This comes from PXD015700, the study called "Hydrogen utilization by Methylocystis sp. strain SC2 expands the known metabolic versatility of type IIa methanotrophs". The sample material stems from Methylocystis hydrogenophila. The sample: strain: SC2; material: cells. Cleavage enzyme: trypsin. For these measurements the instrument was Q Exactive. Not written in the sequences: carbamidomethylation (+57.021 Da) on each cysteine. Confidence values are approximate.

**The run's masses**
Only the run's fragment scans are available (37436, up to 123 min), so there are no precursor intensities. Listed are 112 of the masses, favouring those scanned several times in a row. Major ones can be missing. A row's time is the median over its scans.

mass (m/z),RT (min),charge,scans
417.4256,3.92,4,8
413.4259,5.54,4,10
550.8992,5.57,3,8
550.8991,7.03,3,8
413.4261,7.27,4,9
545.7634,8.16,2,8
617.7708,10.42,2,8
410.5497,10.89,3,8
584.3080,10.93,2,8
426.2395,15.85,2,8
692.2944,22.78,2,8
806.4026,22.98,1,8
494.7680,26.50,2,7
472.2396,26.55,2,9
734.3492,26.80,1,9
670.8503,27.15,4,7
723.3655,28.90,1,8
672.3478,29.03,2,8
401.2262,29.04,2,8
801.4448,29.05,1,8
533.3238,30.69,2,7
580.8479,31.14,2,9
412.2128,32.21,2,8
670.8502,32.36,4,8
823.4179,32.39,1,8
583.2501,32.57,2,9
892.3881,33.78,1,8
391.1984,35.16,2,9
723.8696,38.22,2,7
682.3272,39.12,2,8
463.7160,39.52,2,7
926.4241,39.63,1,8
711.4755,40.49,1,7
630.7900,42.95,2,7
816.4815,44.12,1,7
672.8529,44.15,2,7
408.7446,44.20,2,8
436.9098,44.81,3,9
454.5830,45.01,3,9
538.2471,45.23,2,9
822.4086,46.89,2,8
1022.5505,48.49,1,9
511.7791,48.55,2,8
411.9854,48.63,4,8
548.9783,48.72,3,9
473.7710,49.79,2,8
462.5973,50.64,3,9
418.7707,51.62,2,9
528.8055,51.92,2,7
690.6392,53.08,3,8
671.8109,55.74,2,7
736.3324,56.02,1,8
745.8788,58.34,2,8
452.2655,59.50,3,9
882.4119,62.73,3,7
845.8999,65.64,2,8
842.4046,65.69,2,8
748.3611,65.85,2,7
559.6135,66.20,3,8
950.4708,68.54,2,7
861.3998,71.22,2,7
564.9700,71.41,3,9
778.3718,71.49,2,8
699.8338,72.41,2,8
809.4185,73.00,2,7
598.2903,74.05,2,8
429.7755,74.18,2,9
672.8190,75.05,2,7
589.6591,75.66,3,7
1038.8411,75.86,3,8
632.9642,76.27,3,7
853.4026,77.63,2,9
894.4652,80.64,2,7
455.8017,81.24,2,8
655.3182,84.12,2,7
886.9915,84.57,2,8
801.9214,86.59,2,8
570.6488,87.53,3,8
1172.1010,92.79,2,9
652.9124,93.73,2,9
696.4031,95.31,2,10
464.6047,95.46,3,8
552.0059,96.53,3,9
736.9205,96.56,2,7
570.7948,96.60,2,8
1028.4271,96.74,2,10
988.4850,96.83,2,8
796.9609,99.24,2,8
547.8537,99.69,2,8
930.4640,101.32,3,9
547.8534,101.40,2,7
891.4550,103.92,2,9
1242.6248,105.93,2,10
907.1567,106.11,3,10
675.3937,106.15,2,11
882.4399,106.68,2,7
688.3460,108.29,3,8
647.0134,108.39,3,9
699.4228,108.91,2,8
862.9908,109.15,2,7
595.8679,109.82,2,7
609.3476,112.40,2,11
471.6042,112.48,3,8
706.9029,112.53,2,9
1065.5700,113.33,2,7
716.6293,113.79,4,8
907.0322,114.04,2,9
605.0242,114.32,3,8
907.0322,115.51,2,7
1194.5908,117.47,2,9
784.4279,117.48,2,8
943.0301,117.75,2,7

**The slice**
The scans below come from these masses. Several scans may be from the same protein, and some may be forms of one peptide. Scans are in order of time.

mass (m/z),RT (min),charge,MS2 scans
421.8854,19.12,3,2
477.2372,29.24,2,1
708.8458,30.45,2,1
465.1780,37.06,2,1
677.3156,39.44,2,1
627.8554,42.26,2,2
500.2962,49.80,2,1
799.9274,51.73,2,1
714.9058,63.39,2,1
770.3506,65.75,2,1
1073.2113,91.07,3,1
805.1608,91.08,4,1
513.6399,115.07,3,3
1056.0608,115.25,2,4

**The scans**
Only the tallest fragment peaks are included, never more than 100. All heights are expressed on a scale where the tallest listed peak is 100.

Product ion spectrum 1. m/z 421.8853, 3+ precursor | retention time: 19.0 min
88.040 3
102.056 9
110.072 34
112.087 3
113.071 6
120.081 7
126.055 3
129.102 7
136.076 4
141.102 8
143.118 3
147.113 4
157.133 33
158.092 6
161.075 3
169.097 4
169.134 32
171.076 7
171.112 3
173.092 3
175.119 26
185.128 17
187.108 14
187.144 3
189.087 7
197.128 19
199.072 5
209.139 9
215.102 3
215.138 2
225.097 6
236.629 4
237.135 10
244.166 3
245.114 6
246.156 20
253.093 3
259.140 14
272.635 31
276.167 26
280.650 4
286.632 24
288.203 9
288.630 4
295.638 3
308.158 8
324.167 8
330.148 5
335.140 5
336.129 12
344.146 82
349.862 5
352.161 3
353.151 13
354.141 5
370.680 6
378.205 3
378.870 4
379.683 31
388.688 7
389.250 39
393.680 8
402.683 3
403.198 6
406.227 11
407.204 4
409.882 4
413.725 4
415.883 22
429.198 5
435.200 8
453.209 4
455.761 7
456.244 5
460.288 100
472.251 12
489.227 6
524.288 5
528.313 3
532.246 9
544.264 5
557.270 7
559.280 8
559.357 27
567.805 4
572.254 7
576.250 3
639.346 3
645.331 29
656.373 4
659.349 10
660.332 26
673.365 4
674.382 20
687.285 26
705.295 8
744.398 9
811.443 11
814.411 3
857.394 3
Leading candidate: ESHVHDVAITR - 99%
Assigned peaks: 88.040 = Imm-D, 102.056 = a1, 110.072 = Imm-H, 112.087 = Imm-R-NH3, 143.118 = internal VA-CO, 157.133 = internal AI-CO, 158.092 = y1-NH3, 171.112 = internal VA, 175.119 = y1, 185.128 = internal AI, 187.108 = internal DV-CO, 187.144 = internal IT-CO, 189.087 = a2, 197.128 = internal IT-H2O, 199.072 = b2-H2O, 209.139 = internal HV-CO, 215.102 = internal DV, 215.138 = internal IT, 225.097 = internal SH, 237.135 = internal HV, 253.093 = internal HD, 259.140 = y2-NH3, 276.167 = y2, 286.632 = b5-H2O++, 295.638 = b5++, 324.167 = internal SHV, 336.129 = b3-H2O, 344.146 = b6-H2O++, 349.862 = y9+++, 352.161 = internal VHD, 353.151 = b6++, 354.141 = b3, 378.870 = y10+++, 389.250 = y3, 393.680 = b7-H2O++, 402.683 = b7++, 406.227 = y7++, 415.883 = parent-H2O+++, 429.198 = b8-H2O++, 435.200 = b4-H2O, 453.209 = b4, 455.761 = y8++, 460.288 = y4, 524.288 = y9++, 559.357 = y5, 567.805 = y10++, 572.254 = b5-H2O, 656.373 = y6-H2O, 674.382 = y6, 687.285 = b6-H2O, 705.295 = b6, 811.443 = y7, 857.394 = b8-H2O

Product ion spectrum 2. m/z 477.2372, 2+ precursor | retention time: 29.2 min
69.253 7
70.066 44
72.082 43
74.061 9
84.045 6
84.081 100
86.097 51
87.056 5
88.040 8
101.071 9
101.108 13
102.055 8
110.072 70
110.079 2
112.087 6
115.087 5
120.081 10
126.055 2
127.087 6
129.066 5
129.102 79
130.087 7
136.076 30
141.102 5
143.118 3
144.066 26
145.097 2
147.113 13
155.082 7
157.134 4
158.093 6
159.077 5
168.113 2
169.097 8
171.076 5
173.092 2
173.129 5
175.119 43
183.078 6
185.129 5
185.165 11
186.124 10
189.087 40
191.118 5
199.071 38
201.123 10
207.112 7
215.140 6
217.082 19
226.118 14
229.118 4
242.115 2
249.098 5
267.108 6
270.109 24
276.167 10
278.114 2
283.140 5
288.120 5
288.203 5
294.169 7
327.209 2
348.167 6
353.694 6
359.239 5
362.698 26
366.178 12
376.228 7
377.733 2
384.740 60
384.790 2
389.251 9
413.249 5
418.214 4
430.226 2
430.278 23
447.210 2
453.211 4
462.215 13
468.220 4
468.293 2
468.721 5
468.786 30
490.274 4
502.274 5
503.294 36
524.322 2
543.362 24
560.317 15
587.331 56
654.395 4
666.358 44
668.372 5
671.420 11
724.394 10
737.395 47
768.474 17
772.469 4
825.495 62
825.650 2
Leading candidate: DTAYNITR - 99%
Assigned peaks: 74.061 = Imm-T, 86.097 = Imm-L/I, 87.056 = Imm-N, 88.040 = a1, 112.087 = Imm-R-NH3, 136.076 = Imm-Y, 158.093 = y1-NH3, 175.119 = y1, 189.087 = a2, 199.071 = b2-H2O, 217.082 = b2, 270.109 = b3-H2O, 276.167 = y2, 288.120 = b3, 389.251 = y3, 468.721 = parent-NH3++, 503.294 = y4, 666.358 = y5, 737.395 = y6
Probably co-isolated: KGPQIAAIR [z=2] - 186.124 = b2, 288.203 = y2, 359.239 = y3, 430.278 = y4, 524.322 = b5, 543.362 = y5, 671.420 = y6, 768.474 = y7, 825.495 = y8

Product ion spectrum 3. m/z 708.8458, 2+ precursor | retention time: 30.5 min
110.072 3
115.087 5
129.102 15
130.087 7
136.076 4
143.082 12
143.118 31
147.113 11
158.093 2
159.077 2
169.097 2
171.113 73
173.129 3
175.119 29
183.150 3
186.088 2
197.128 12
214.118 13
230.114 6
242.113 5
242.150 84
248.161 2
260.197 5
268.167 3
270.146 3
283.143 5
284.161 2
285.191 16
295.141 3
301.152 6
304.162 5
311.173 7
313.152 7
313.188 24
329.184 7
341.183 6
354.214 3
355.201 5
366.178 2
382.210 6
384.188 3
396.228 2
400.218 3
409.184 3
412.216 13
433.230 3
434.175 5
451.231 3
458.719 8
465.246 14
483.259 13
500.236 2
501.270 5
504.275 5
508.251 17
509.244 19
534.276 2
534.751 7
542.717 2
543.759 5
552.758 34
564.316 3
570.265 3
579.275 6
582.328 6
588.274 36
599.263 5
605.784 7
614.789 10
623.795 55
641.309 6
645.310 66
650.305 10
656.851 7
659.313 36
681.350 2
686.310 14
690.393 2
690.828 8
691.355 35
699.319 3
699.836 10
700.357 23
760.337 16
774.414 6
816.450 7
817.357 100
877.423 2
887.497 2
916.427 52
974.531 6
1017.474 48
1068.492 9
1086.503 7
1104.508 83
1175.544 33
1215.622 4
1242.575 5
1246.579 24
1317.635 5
Leading candidate: VAAASTVGDHGFER - 99%
Assigned peaks: 110.072 = Imm-H, 115.087 = internal AA-CO, 143.082 = internal AA, 143.118 = a2, 158.093 = y1-NH3, 159.077 = internal AS, 171.113 = b2, 175.119 = y1, 214.118 = internal AAA, 230.114 = internal AAS, 242.150 = b3, 285.191 = a4, 301.152 = internal AAAS, 304.162 = y2, 313.188 = b4, 382.210 = b5-H2O, 400.218 = b5, 409.184 = y7++, 451.231 = y3, 458.719 = y8++, 483.259 = b6-H2O, 500.236 = y9-H2O++, 501.270 = b6, 508.251 = y4, 509.244 = y9++, 552.758 = y10++, 579.275 = y11-H2O++, 582.328 = b7-H2O, 588.274 = y11++, 614.789 = y12-H2O++, 623.795 = y12++, 645.310 = y5, 650.305 = y13-H2O++, 659.313 = y13++, 699.836 = parent-H2O++, 760.337 = y6, 817.357 = y7, 916.427 = y8, 1017.474 = y9, 1086.503 = y10-H2O, 1104.508 = y10, 1175.544 = y11, 1242.575 = b13, 1246.579 = y12

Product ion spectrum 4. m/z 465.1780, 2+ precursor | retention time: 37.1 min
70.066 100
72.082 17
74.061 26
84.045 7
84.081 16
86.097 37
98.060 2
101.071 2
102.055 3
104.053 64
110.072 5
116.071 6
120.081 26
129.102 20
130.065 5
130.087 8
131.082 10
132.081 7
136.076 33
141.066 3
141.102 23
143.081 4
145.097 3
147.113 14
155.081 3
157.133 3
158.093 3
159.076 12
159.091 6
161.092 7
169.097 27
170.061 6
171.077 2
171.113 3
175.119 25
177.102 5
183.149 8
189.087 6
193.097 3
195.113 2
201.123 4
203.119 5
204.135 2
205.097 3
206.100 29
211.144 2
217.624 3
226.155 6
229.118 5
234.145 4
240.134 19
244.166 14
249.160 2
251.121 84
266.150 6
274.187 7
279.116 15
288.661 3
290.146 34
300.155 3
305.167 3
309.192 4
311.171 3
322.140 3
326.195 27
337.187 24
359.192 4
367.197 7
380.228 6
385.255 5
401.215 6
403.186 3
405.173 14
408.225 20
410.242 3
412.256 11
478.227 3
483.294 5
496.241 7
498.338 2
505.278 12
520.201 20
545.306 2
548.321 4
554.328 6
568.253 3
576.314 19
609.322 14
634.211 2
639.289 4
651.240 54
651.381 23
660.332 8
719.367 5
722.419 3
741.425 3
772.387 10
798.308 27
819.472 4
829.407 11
Leading candidate: unidentified

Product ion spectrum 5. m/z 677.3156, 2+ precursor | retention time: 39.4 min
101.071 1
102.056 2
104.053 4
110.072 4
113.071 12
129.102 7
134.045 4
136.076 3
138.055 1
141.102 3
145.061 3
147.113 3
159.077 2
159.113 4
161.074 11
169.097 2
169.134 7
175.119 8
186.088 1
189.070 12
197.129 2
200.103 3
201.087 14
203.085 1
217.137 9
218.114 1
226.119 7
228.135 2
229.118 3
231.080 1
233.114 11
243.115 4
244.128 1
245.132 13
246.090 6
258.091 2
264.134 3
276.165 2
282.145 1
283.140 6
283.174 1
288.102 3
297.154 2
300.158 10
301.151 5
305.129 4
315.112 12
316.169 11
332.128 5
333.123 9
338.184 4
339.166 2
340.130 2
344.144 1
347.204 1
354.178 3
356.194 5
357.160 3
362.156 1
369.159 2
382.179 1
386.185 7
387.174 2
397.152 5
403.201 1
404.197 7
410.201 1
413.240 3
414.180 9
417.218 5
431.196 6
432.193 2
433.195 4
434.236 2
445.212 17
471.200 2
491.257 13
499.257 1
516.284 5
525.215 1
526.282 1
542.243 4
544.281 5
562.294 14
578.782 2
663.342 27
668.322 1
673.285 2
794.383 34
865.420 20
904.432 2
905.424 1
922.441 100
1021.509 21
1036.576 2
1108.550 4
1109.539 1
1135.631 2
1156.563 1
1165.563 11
Leading candidate: GMGSVGAMTAGSATR - 99%
Assigned peaks: 104.053 = Imm-M, 145.061 = internal GS, 159.077 = internal SA, 161.074 = a2, 175.119 = y1, 189.070 = b2, 203.085 = internal AM, 226.119 = internal GSV-H2O, 228.135 = internal VGA, 244.128 = internal GSV, 246.090 = b3, 276.165 = y2, 301.151 = internal GSVG, 305.129 = a4, 315.112 = b4-H2O, 333.123 = b4, 347.204 = y3, 404.197 = a5, 414.180 = b5-H2O, 432.193 = b5, 434.236 = y4, 471.200 = b6-H2O, 491.257 = y5, 542.243 = b7-H2O, 544.281 = y6-H2O, 562.294 = y6, 663.342 = y7, 673.285 = b8-H2O, 794.383 = y8, 865.420 = y9, 904.432 = y10-H2O, 922.441 = y10, 1021.509 = y11, 1108.550 = y12, 1165.563 = y13

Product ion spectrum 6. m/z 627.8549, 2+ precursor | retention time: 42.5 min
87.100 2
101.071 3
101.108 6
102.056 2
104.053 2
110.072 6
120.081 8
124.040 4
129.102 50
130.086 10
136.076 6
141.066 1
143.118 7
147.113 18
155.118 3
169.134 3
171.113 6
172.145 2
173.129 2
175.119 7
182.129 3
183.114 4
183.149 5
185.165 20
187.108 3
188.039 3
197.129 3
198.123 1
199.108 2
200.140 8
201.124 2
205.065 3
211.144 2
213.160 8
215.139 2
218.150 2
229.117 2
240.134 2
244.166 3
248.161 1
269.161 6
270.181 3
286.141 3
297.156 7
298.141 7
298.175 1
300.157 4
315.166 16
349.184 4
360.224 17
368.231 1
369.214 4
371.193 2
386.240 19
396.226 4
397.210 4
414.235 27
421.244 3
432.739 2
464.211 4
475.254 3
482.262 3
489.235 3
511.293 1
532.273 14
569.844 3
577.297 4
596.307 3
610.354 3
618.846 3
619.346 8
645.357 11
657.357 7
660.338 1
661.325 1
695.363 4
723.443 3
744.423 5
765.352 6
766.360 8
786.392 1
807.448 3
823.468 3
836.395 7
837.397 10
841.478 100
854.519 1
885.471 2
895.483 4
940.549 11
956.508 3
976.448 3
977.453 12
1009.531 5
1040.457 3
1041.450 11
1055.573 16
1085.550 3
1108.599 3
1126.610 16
Leading candidate: KADVPVIGDGGVK - 99%
Assigned peaks: 101.108 = a1, 129.102 = y1-H2O, 130.086 = y1-NH3, 143.118 = internal IG-CO, 147.113 = y1, 169.134 = internal VP-CO, 171.113 = internal IG, 172.145 = a2, 182.129 = b2-H2O, 183.114 = b2-NH3, 185.165 = internal VI-CO, 197.129 = internal VP, 200.140 = b2, 213.160 = internal VI, 270.181 = internal VIG, 286.141 = internal ADV, 297.156 = b3-H2O, 298.141 = b3-NH3, 315.166 = b3, 360.224 = y4, 386.240 = a4, 396.226 = b4-H2O, 397.210 = b4-NH3, 414.235 = b4, 421.244 = y9++, 475.254 = y5, 482.262 = internal PVIGD, 511.293 = b5, 532.273 = y6, 610.354 = b6, 618.846 = parent-H2O++, 619.346 = parent-NH3++, 645.357 = y7, 723.443 = b7, 744.423 = y8, 823.468 = y9-H2O, 841.478 = y9, 895.483 = b9, 940.549 = y10, 1009.531 = b11, 1055.573 = y11, 1108.599 = b12, 1126.610 = y12

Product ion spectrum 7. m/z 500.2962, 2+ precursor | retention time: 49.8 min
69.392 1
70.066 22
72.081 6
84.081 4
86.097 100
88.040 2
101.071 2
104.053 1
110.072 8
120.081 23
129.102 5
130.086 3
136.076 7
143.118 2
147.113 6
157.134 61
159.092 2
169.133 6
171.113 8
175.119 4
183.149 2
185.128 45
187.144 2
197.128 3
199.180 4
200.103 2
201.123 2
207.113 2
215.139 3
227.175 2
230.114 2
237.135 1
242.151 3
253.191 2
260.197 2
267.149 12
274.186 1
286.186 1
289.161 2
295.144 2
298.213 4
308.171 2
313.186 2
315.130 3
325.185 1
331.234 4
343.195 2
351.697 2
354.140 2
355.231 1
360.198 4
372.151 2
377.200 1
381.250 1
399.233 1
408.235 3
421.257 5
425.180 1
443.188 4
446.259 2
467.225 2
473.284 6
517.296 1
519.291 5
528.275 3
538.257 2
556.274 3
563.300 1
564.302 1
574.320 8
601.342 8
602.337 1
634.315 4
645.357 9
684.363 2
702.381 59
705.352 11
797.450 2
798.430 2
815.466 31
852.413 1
Leading candidate: ALIGAGADAIK - 99%
Assigned peaks: 84.081 = Imm-K-NH3, 86.097 = Imm-L/I, 88.040 = Imm-D, 129.102 = y1-H2O, 130.086 = y1-NH3, 143.118 = internal IG-CO, 147.113 = y1, 157.134 = a2, 171.113 = internal IG, 185.128 = b2, 199.180 = internal LI-CO, 200.103 = internal AGA, 227.175 = internal LI, 242.151 = internal IGA, 260.197 = y2, 298.213 = b3, 315.130 = internal AGAD, 331.234 = y3, 355.231 = b4, 399.233 = y9-H2O++, 408.235 = y9++, 446.259 = y4, 517.296 = y5, 574.320 = y6, 645.357 = y7, 684.363 = y8-H2O, 702.381 = y8, 797.450 = y9-H2O, 798.430 = y9-NH3, 815.466 = y9

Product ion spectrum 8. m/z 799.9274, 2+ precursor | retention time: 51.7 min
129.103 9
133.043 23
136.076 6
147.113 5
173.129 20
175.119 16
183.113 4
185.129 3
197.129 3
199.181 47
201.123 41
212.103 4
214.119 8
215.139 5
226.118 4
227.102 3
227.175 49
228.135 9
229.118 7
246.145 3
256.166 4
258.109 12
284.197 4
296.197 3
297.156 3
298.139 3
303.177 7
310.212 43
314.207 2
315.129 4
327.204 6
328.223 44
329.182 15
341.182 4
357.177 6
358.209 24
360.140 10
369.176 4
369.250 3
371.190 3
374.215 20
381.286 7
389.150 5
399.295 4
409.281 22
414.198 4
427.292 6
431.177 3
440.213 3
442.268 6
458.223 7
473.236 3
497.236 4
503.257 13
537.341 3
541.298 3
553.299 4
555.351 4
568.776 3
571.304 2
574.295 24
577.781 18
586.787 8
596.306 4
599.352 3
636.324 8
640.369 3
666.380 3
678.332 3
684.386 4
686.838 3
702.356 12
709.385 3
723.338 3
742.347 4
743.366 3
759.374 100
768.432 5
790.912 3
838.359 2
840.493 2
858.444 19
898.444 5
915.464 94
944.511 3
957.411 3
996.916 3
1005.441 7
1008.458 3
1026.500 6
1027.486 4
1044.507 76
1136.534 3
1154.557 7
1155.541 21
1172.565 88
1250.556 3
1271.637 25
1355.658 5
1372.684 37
Leading candidate: unidentified

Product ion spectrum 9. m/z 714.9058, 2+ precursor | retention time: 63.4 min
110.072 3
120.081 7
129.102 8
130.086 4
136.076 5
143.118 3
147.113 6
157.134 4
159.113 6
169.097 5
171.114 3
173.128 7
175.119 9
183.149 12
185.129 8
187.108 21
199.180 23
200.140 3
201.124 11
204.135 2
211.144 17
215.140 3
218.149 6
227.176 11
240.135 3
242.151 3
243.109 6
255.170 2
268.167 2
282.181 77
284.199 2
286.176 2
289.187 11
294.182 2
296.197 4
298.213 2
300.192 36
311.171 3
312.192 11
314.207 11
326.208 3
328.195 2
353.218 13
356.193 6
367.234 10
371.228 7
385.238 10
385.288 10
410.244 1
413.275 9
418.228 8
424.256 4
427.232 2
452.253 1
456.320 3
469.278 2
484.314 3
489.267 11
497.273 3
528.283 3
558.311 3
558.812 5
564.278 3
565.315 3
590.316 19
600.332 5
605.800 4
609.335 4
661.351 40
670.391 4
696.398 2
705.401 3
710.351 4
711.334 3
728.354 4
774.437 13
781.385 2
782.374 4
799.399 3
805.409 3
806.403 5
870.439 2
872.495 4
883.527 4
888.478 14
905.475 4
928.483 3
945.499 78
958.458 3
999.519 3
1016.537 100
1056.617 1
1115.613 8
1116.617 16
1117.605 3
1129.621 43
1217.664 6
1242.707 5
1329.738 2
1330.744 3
Leading candidate: VSIIAGNIATAEAAK - 99%
Assigned peaks: 129.102 = y1-H2O, 130.086 = y1-NH3, 147.113 = y1, 157.134 = internal IA-CO, 159.113 = a2, 169.097 = b2-H2O, 185.129 = internal IA, 187.108 = b2, 199.180 = internal II-CO, 200.140 = y2-H2O, 201.124 = y2-NH3, 218.149 = y2, 227.176 = internal II, 242.151 = internal IAG, 243.109 = internal AGN, 268.167 = internal IAT-H2O, 282.181 = b3-H2O, 286.176 = internal IAT, 289.187 = y3, 296.197 = internal SII-H2O, 298.213 = internal IIA, 300.192 = b3, 314.207 = internal SII, 356.193 = internal IAGN, 413.275 = b4, 418.228 = y4, 456.320 = a5, 484.314 = b5, 489.267 = y5, 565.315 = y12++, 590.316 = y6, 661.351 = y7, 774.437 = y8, 888.478 = y9, 945.499 = y10, 999.519 = y11-NH3, 1016.537 = y11, 1129.621 = y12, 1242.707 = y13, 1329.738 = y14, 1330.744 = y14 M+1

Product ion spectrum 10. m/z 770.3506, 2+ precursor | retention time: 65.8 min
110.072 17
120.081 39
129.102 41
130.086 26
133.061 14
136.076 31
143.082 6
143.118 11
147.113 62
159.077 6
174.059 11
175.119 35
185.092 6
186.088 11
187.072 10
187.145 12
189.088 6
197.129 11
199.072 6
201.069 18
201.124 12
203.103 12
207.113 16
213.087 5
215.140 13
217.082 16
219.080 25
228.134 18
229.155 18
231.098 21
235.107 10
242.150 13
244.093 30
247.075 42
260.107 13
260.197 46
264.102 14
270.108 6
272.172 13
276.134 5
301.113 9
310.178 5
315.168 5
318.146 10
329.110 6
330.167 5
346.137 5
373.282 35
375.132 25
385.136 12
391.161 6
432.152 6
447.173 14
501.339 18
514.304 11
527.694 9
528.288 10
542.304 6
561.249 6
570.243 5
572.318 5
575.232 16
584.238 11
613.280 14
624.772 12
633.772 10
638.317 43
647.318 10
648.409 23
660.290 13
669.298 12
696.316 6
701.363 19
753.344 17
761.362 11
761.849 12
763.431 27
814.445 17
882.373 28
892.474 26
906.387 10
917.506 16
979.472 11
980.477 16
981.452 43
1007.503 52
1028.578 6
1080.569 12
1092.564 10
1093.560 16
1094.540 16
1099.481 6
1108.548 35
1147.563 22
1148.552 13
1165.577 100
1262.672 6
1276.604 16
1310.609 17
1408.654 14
Leading candidate: MDQGTDEDFQILK - 99%
Assigned peaks: 120.081 = Imm-F, 129.102 = y1-H2O, 130.086 = y1-NH3, 147.113 = y1, 159.077 = internal GT, 186.088 = internal QG, 189.088 = internal TD-CO, 199.072 = internal TD-H2O, 217.082 = internal TD, 219.080 = a2, 242.150 = internal QI, 244.093 = internal DQ, 247.075 = b2, 260.197 = y2, 276.134 = internal FQ, 301.113 = internal DQG, 373.282 = y3, 375.132 = b3, 391.161 = internal DFQ, 432.152 = b4, 501.339 = y4, 638.317 = y11-H2O++, 647.318 = y11++, 648.409 = y5, 696.316 = y12-NH3++, 761.849 = parent-NH3++, 763.431 = y6, 892.474 = y7, 1007.503 = y8, 1108.548 = y9, 1147.563 = y10-H2O, 1148.552 = y10-NH3, 1165.577 = y10, 1276.604 = y11-NH3, 1408.654 = y12

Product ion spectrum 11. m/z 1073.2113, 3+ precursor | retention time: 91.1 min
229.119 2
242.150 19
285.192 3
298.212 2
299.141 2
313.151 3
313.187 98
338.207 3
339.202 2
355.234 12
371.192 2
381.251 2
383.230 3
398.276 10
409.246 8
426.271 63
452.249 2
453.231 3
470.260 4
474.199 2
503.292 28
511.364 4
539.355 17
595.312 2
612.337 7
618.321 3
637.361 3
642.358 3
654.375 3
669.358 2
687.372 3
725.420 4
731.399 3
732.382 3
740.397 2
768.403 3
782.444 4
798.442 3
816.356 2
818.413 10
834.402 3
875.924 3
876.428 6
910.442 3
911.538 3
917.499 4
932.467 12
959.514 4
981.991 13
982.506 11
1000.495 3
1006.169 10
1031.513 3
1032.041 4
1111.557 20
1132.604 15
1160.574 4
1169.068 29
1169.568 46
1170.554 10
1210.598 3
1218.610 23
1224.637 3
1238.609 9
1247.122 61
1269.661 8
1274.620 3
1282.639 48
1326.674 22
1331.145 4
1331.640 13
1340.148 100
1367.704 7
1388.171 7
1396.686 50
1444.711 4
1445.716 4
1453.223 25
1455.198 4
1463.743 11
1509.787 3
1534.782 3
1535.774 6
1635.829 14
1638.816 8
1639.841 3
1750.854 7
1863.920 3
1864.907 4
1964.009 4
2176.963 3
Leading candidate: ALQLIDAGVDCVVIDTAHGHSQSVIDQVTR - 99%
Assigned peaks: 229.119 = internal ID, 242.150 = internal LQ, 285.192 = a3, 313.187 = b3, 355.234 = internal LQL, 398.276 = a4, 409.246 = b4-NH3, 426.271 = b4, 470.260 = internal QLID, 474.199 = internal VDCV, 503.292 = y4, 511.364 = a5, 539.355 = b5, 618.321 = y5, 637.361 = b6-NH3, 654.375 = b6, 725.420 = b7, 731.399 = y6, 732.382 = y13++, 782.444 = b8, 818.413 = y15++, 875.924 = y16++, 876.428 = y16++ M+1, 917.499 = y8, 932.467 = y17++, 981.991 = y18++, 1111.557 = y20++, 1132.604 = y10, 1160.574 = y21-NH3++, 1169.068 = y21++, 1169.568 = y21++ M+1, 1218.610 = y22++, 1238.609 = b12-NH3, 1247.122 = y23++, 1269.661 = y11, 1282.639 = y24++, 1326.674 = y12, 1331.145 = y25-H2O++, 1331.640 = y25-NH3++, 1340.148 = y25++, 1388.171 = y26-NH3++, 1396.686 = y26++, 1444.711 = y27-NH3++, 1445.716 = y13-H2O, 1453.223 = y27++, 1463.743 = y13, 1534.782 = y14, 1635.829 = y15, 1750.854 = y16, 1863.920 = y17

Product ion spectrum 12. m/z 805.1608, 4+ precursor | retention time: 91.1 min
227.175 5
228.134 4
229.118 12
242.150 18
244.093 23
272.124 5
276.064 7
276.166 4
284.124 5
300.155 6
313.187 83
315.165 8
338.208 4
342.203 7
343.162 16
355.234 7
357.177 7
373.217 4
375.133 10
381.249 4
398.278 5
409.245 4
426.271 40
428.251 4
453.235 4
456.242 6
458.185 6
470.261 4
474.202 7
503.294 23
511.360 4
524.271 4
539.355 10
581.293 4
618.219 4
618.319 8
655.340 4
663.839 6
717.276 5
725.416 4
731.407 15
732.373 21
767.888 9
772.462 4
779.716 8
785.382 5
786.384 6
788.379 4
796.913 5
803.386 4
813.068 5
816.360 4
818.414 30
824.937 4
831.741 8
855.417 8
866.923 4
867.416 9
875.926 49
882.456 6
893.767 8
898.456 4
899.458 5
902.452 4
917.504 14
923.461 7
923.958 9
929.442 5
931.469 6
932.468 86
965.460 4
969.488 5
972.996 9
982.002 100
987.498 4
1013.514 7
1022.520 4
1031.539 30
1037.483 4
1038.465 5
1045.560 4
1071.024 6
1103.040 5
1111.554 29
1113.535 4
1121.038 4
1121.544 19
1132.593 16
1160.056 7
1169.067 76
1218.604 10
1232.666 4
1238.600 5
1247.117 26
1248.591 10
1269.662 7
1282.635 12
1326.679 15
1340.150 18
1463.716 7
Same neutral mass as scan 11, in a different charge state and at about the same time. Shared peaks include scan 11's y17++, y18++, y20++, y21++, y22++, y23++, y24++ and y25++.
Leading candidate: ALQLIDAGVDCVVIDTAHGHSQSVIDQVTR - 99%
Assigned peaks: 227.175 = internal LI, 228.134 = internal QV, 229.118 = internal ID, 242.150 = internal LQ, 244.093 = internal DQ, 272.124 = internal GVD, 276.064 = internal DC, 276.166 = y2, 300.155 = internal IDA, 313.187 = b3, 315.165 = internal QSV, 342.203 = internal LID, 343.162 = internal DQV, 355.234 = internal LQL, 357.177 = internal IDQ, 375.133 = internal VDC, 398.278 = a4, 409.245 = b4-NH3, 426.271 = b4, 428.251 = internal QSVI, 456.242 = internal VIDQ, 470.261 = internal QLID, 474.202 = internal VDCV, 503.294 = y4, 511.360 = a5, 539.355 = b5, 618.319 = y5, 663.839 = y12++, 725.416 = b7, 731.407 = y6, 732.373 = y13++, 767.888 = y14++, 779.716 = y21+++, 818.414 = y15++, 831.741 = y23+++, 855.417 = y24+++, 866.923 = y16-H2O++, 867.416 = y16-NH3++, 875.926 = y16++, 893.767 = y25+++, 917.504 = y8, 923.461 = y17-H2O++, 923.958 = y17-NH3++, 931.469 = y26+++, 932.468 = y17++, 972.996 = y18-H2O++, 982.002 = y18++, 1022.520 = y19-H2O++, 1031.539 = y19++, 1045.560 = y9, 1103.040 = y20-NH3++, 1111.554 = y20++, 1132.593 = y10, 1160.056 = y21-H2O++, 1169.067 = y21++, 1218.604 = y22++, 1238.600 = b12-NH3, 1247.117 = y23++, 1269.662 = y11, 1282.635 = y24++, 1326.679 = y12, 1340.150 = y25++, 1463.716 = y13

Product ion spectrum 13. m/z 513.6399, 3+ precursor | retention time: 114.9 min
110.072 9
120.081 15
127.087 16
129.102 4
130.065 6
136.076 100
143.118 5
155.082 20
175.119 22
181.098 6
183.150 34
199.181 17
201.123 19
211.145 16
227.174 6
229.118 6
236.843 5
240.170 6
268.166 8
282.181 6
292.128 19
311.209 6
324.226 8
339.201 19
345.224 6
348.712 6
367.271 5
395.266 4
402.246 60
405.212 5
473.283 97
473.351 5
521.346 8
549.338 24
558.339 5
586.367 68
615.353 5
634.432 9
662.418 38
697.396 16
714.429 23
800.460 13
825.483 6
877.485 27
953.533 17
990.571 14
Leading candidate: GPIAPILYQLAGGLR - 99%
Assigned peaks: 127.087 = a2, 136.076 = Imm-Y, 155.082 = b2, 175.119 = y1, 183.150 = internal PI-CO, 199.181 = internal IL-CO, 211.145 = internal PI, 227.174 = internal IL, 240.170 = a3, 268.166 = b3, 282.181 = internal PIA, 292.128 = internal YQ, 311.209 = a4, 324.226 = internal PIL, 339.201 = b4, 345.224 = y3, 395.266 = internal IAPI, 402.246 = y4, 405.212 = internal LYQ, 473.283 = y5, 521.346 = a6, 549.338 = b6, 586.367 = y6, 615.353 = internal PILYQ, 662.418 = b7, 697.396 = y7-NH3, 714.429 = y7, 825.483 = b8, 877.485 = y8, 953.533 = b9, 990.571 = y9

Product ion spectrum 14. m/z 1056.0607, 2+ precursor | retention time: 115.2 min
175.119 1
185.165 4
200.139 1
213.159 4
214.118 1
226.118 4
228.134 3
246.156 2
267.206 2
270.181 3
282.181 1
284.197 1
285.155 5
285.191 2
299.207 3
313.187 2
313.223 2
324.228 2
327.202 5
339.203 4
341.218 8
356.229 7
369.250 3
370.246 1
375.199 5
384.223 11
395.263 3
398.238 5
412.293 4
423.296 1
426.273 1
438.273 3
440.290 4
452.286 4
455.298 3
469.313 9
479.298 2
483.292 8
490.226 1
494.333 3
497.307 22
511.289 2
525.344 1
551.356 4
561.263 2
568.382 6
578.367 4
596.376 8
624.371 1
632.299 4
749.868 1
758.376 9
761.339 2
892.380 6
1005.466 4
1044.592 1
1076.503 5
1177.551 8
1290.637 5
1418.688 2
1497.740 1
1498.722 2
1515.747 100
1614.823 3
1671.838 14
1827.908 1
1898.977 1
Leading candidate: IVAGVGVPQLTAIMEAADEAR - 99%
Assigned peaks: 175.119 = y1, 185.165 = a2, 213.159 = b2, 214.118 = internal GVG, 226.118 = internal PQ, 228.134 = internal VAG, 246.156 = y2, 284.197 = b3, 285.155 = internal AGVG, 313.187 = internal GVGV, 313.223 = a4, 327.202 = internal VAGV, 339.203 = internal PQL, 341.218 = b4, 375.199 = y3, 412.293 = a5, 438.273 = internal VPQL, 440.290 = b5, 469.313 = a6, 479.298 = b6-H2O, 490.226 = y4, 497.307 = b6, 511.289 = internal PQLTA, 561.263 = y5, 568.382 = a7, 578.367 = b7-H2O, 596.376 = b7, 624.371 = internal PQLTAI, 632.299 = y6, 749.868 = y14-NH3++, 758.376 = y14++, 761.339 = y7, 892.380 = y8, 1005.466 = y9, 1076.503 = y10, 1177.551 = y11, 1290.637 = y12, 1418.688 = y13, 1497.740 = y14-H2O, 1498.722 = y14-NH3, 1515.747 = y14, 1614.823 = y15, 1671.838 = y16, 1898.977 = y19

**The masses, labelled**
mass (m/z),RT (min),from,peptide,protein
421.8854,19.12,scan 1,ESHVHDVAITR,guaB
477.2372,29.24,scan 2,DTAYNITR,Phosphohydrolase (A0ABX6EJK8)
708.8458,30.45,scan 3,VAAASTVGDHGFER,guaB
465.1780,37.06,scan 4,unlabelled,-
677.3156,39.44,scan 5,GMGSVGAMTAGSATR,guaB
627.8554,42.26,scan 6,KADVPVIGDGGVK,guaB
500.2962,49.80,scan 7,ALIGAGADAIK,guaB
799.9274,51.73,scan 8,unlabelled,-
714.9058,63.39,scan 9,VSIIAGNIATAEAAK,guaB
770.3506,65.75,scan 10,MDQGTDEDFQILK,Phosphohydrolase (A0ABX6EJK8)
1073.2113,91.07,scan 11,ALQLIDAGVDCVVIDTAHGHSQSVIDQVTR,guaB
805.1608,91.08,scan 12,ALQLIDAGVDCVVIDTAHGHSQSVIDQVTR,guaB
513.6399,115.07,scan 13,GPIAPILYQLAGGLR,guaB
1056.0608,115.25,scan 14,IVAGVGVPQLTAIMEAADEAR,guaB

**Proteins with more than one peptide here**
- Scans 1, 3, 5, 6, 7, 9, 11, 12, 13 and 14: 9 peptides of Inosine-5'-monophosphate dehydrogenase (guaB, A0A3G8M4B4, Methylocystis rosea). These scans cover residues 226-269, 277-302, 315-348, 393-407, 432-446 and 476-486 of its 495 residues.
- Scans 2 and 10: 2 peptides of Phosphohydrolase (F7D13_11680, A0ABX6EJK8, Methylocystis rosea). These scans cover residues 9-21 and 45-52 of its 183 residues.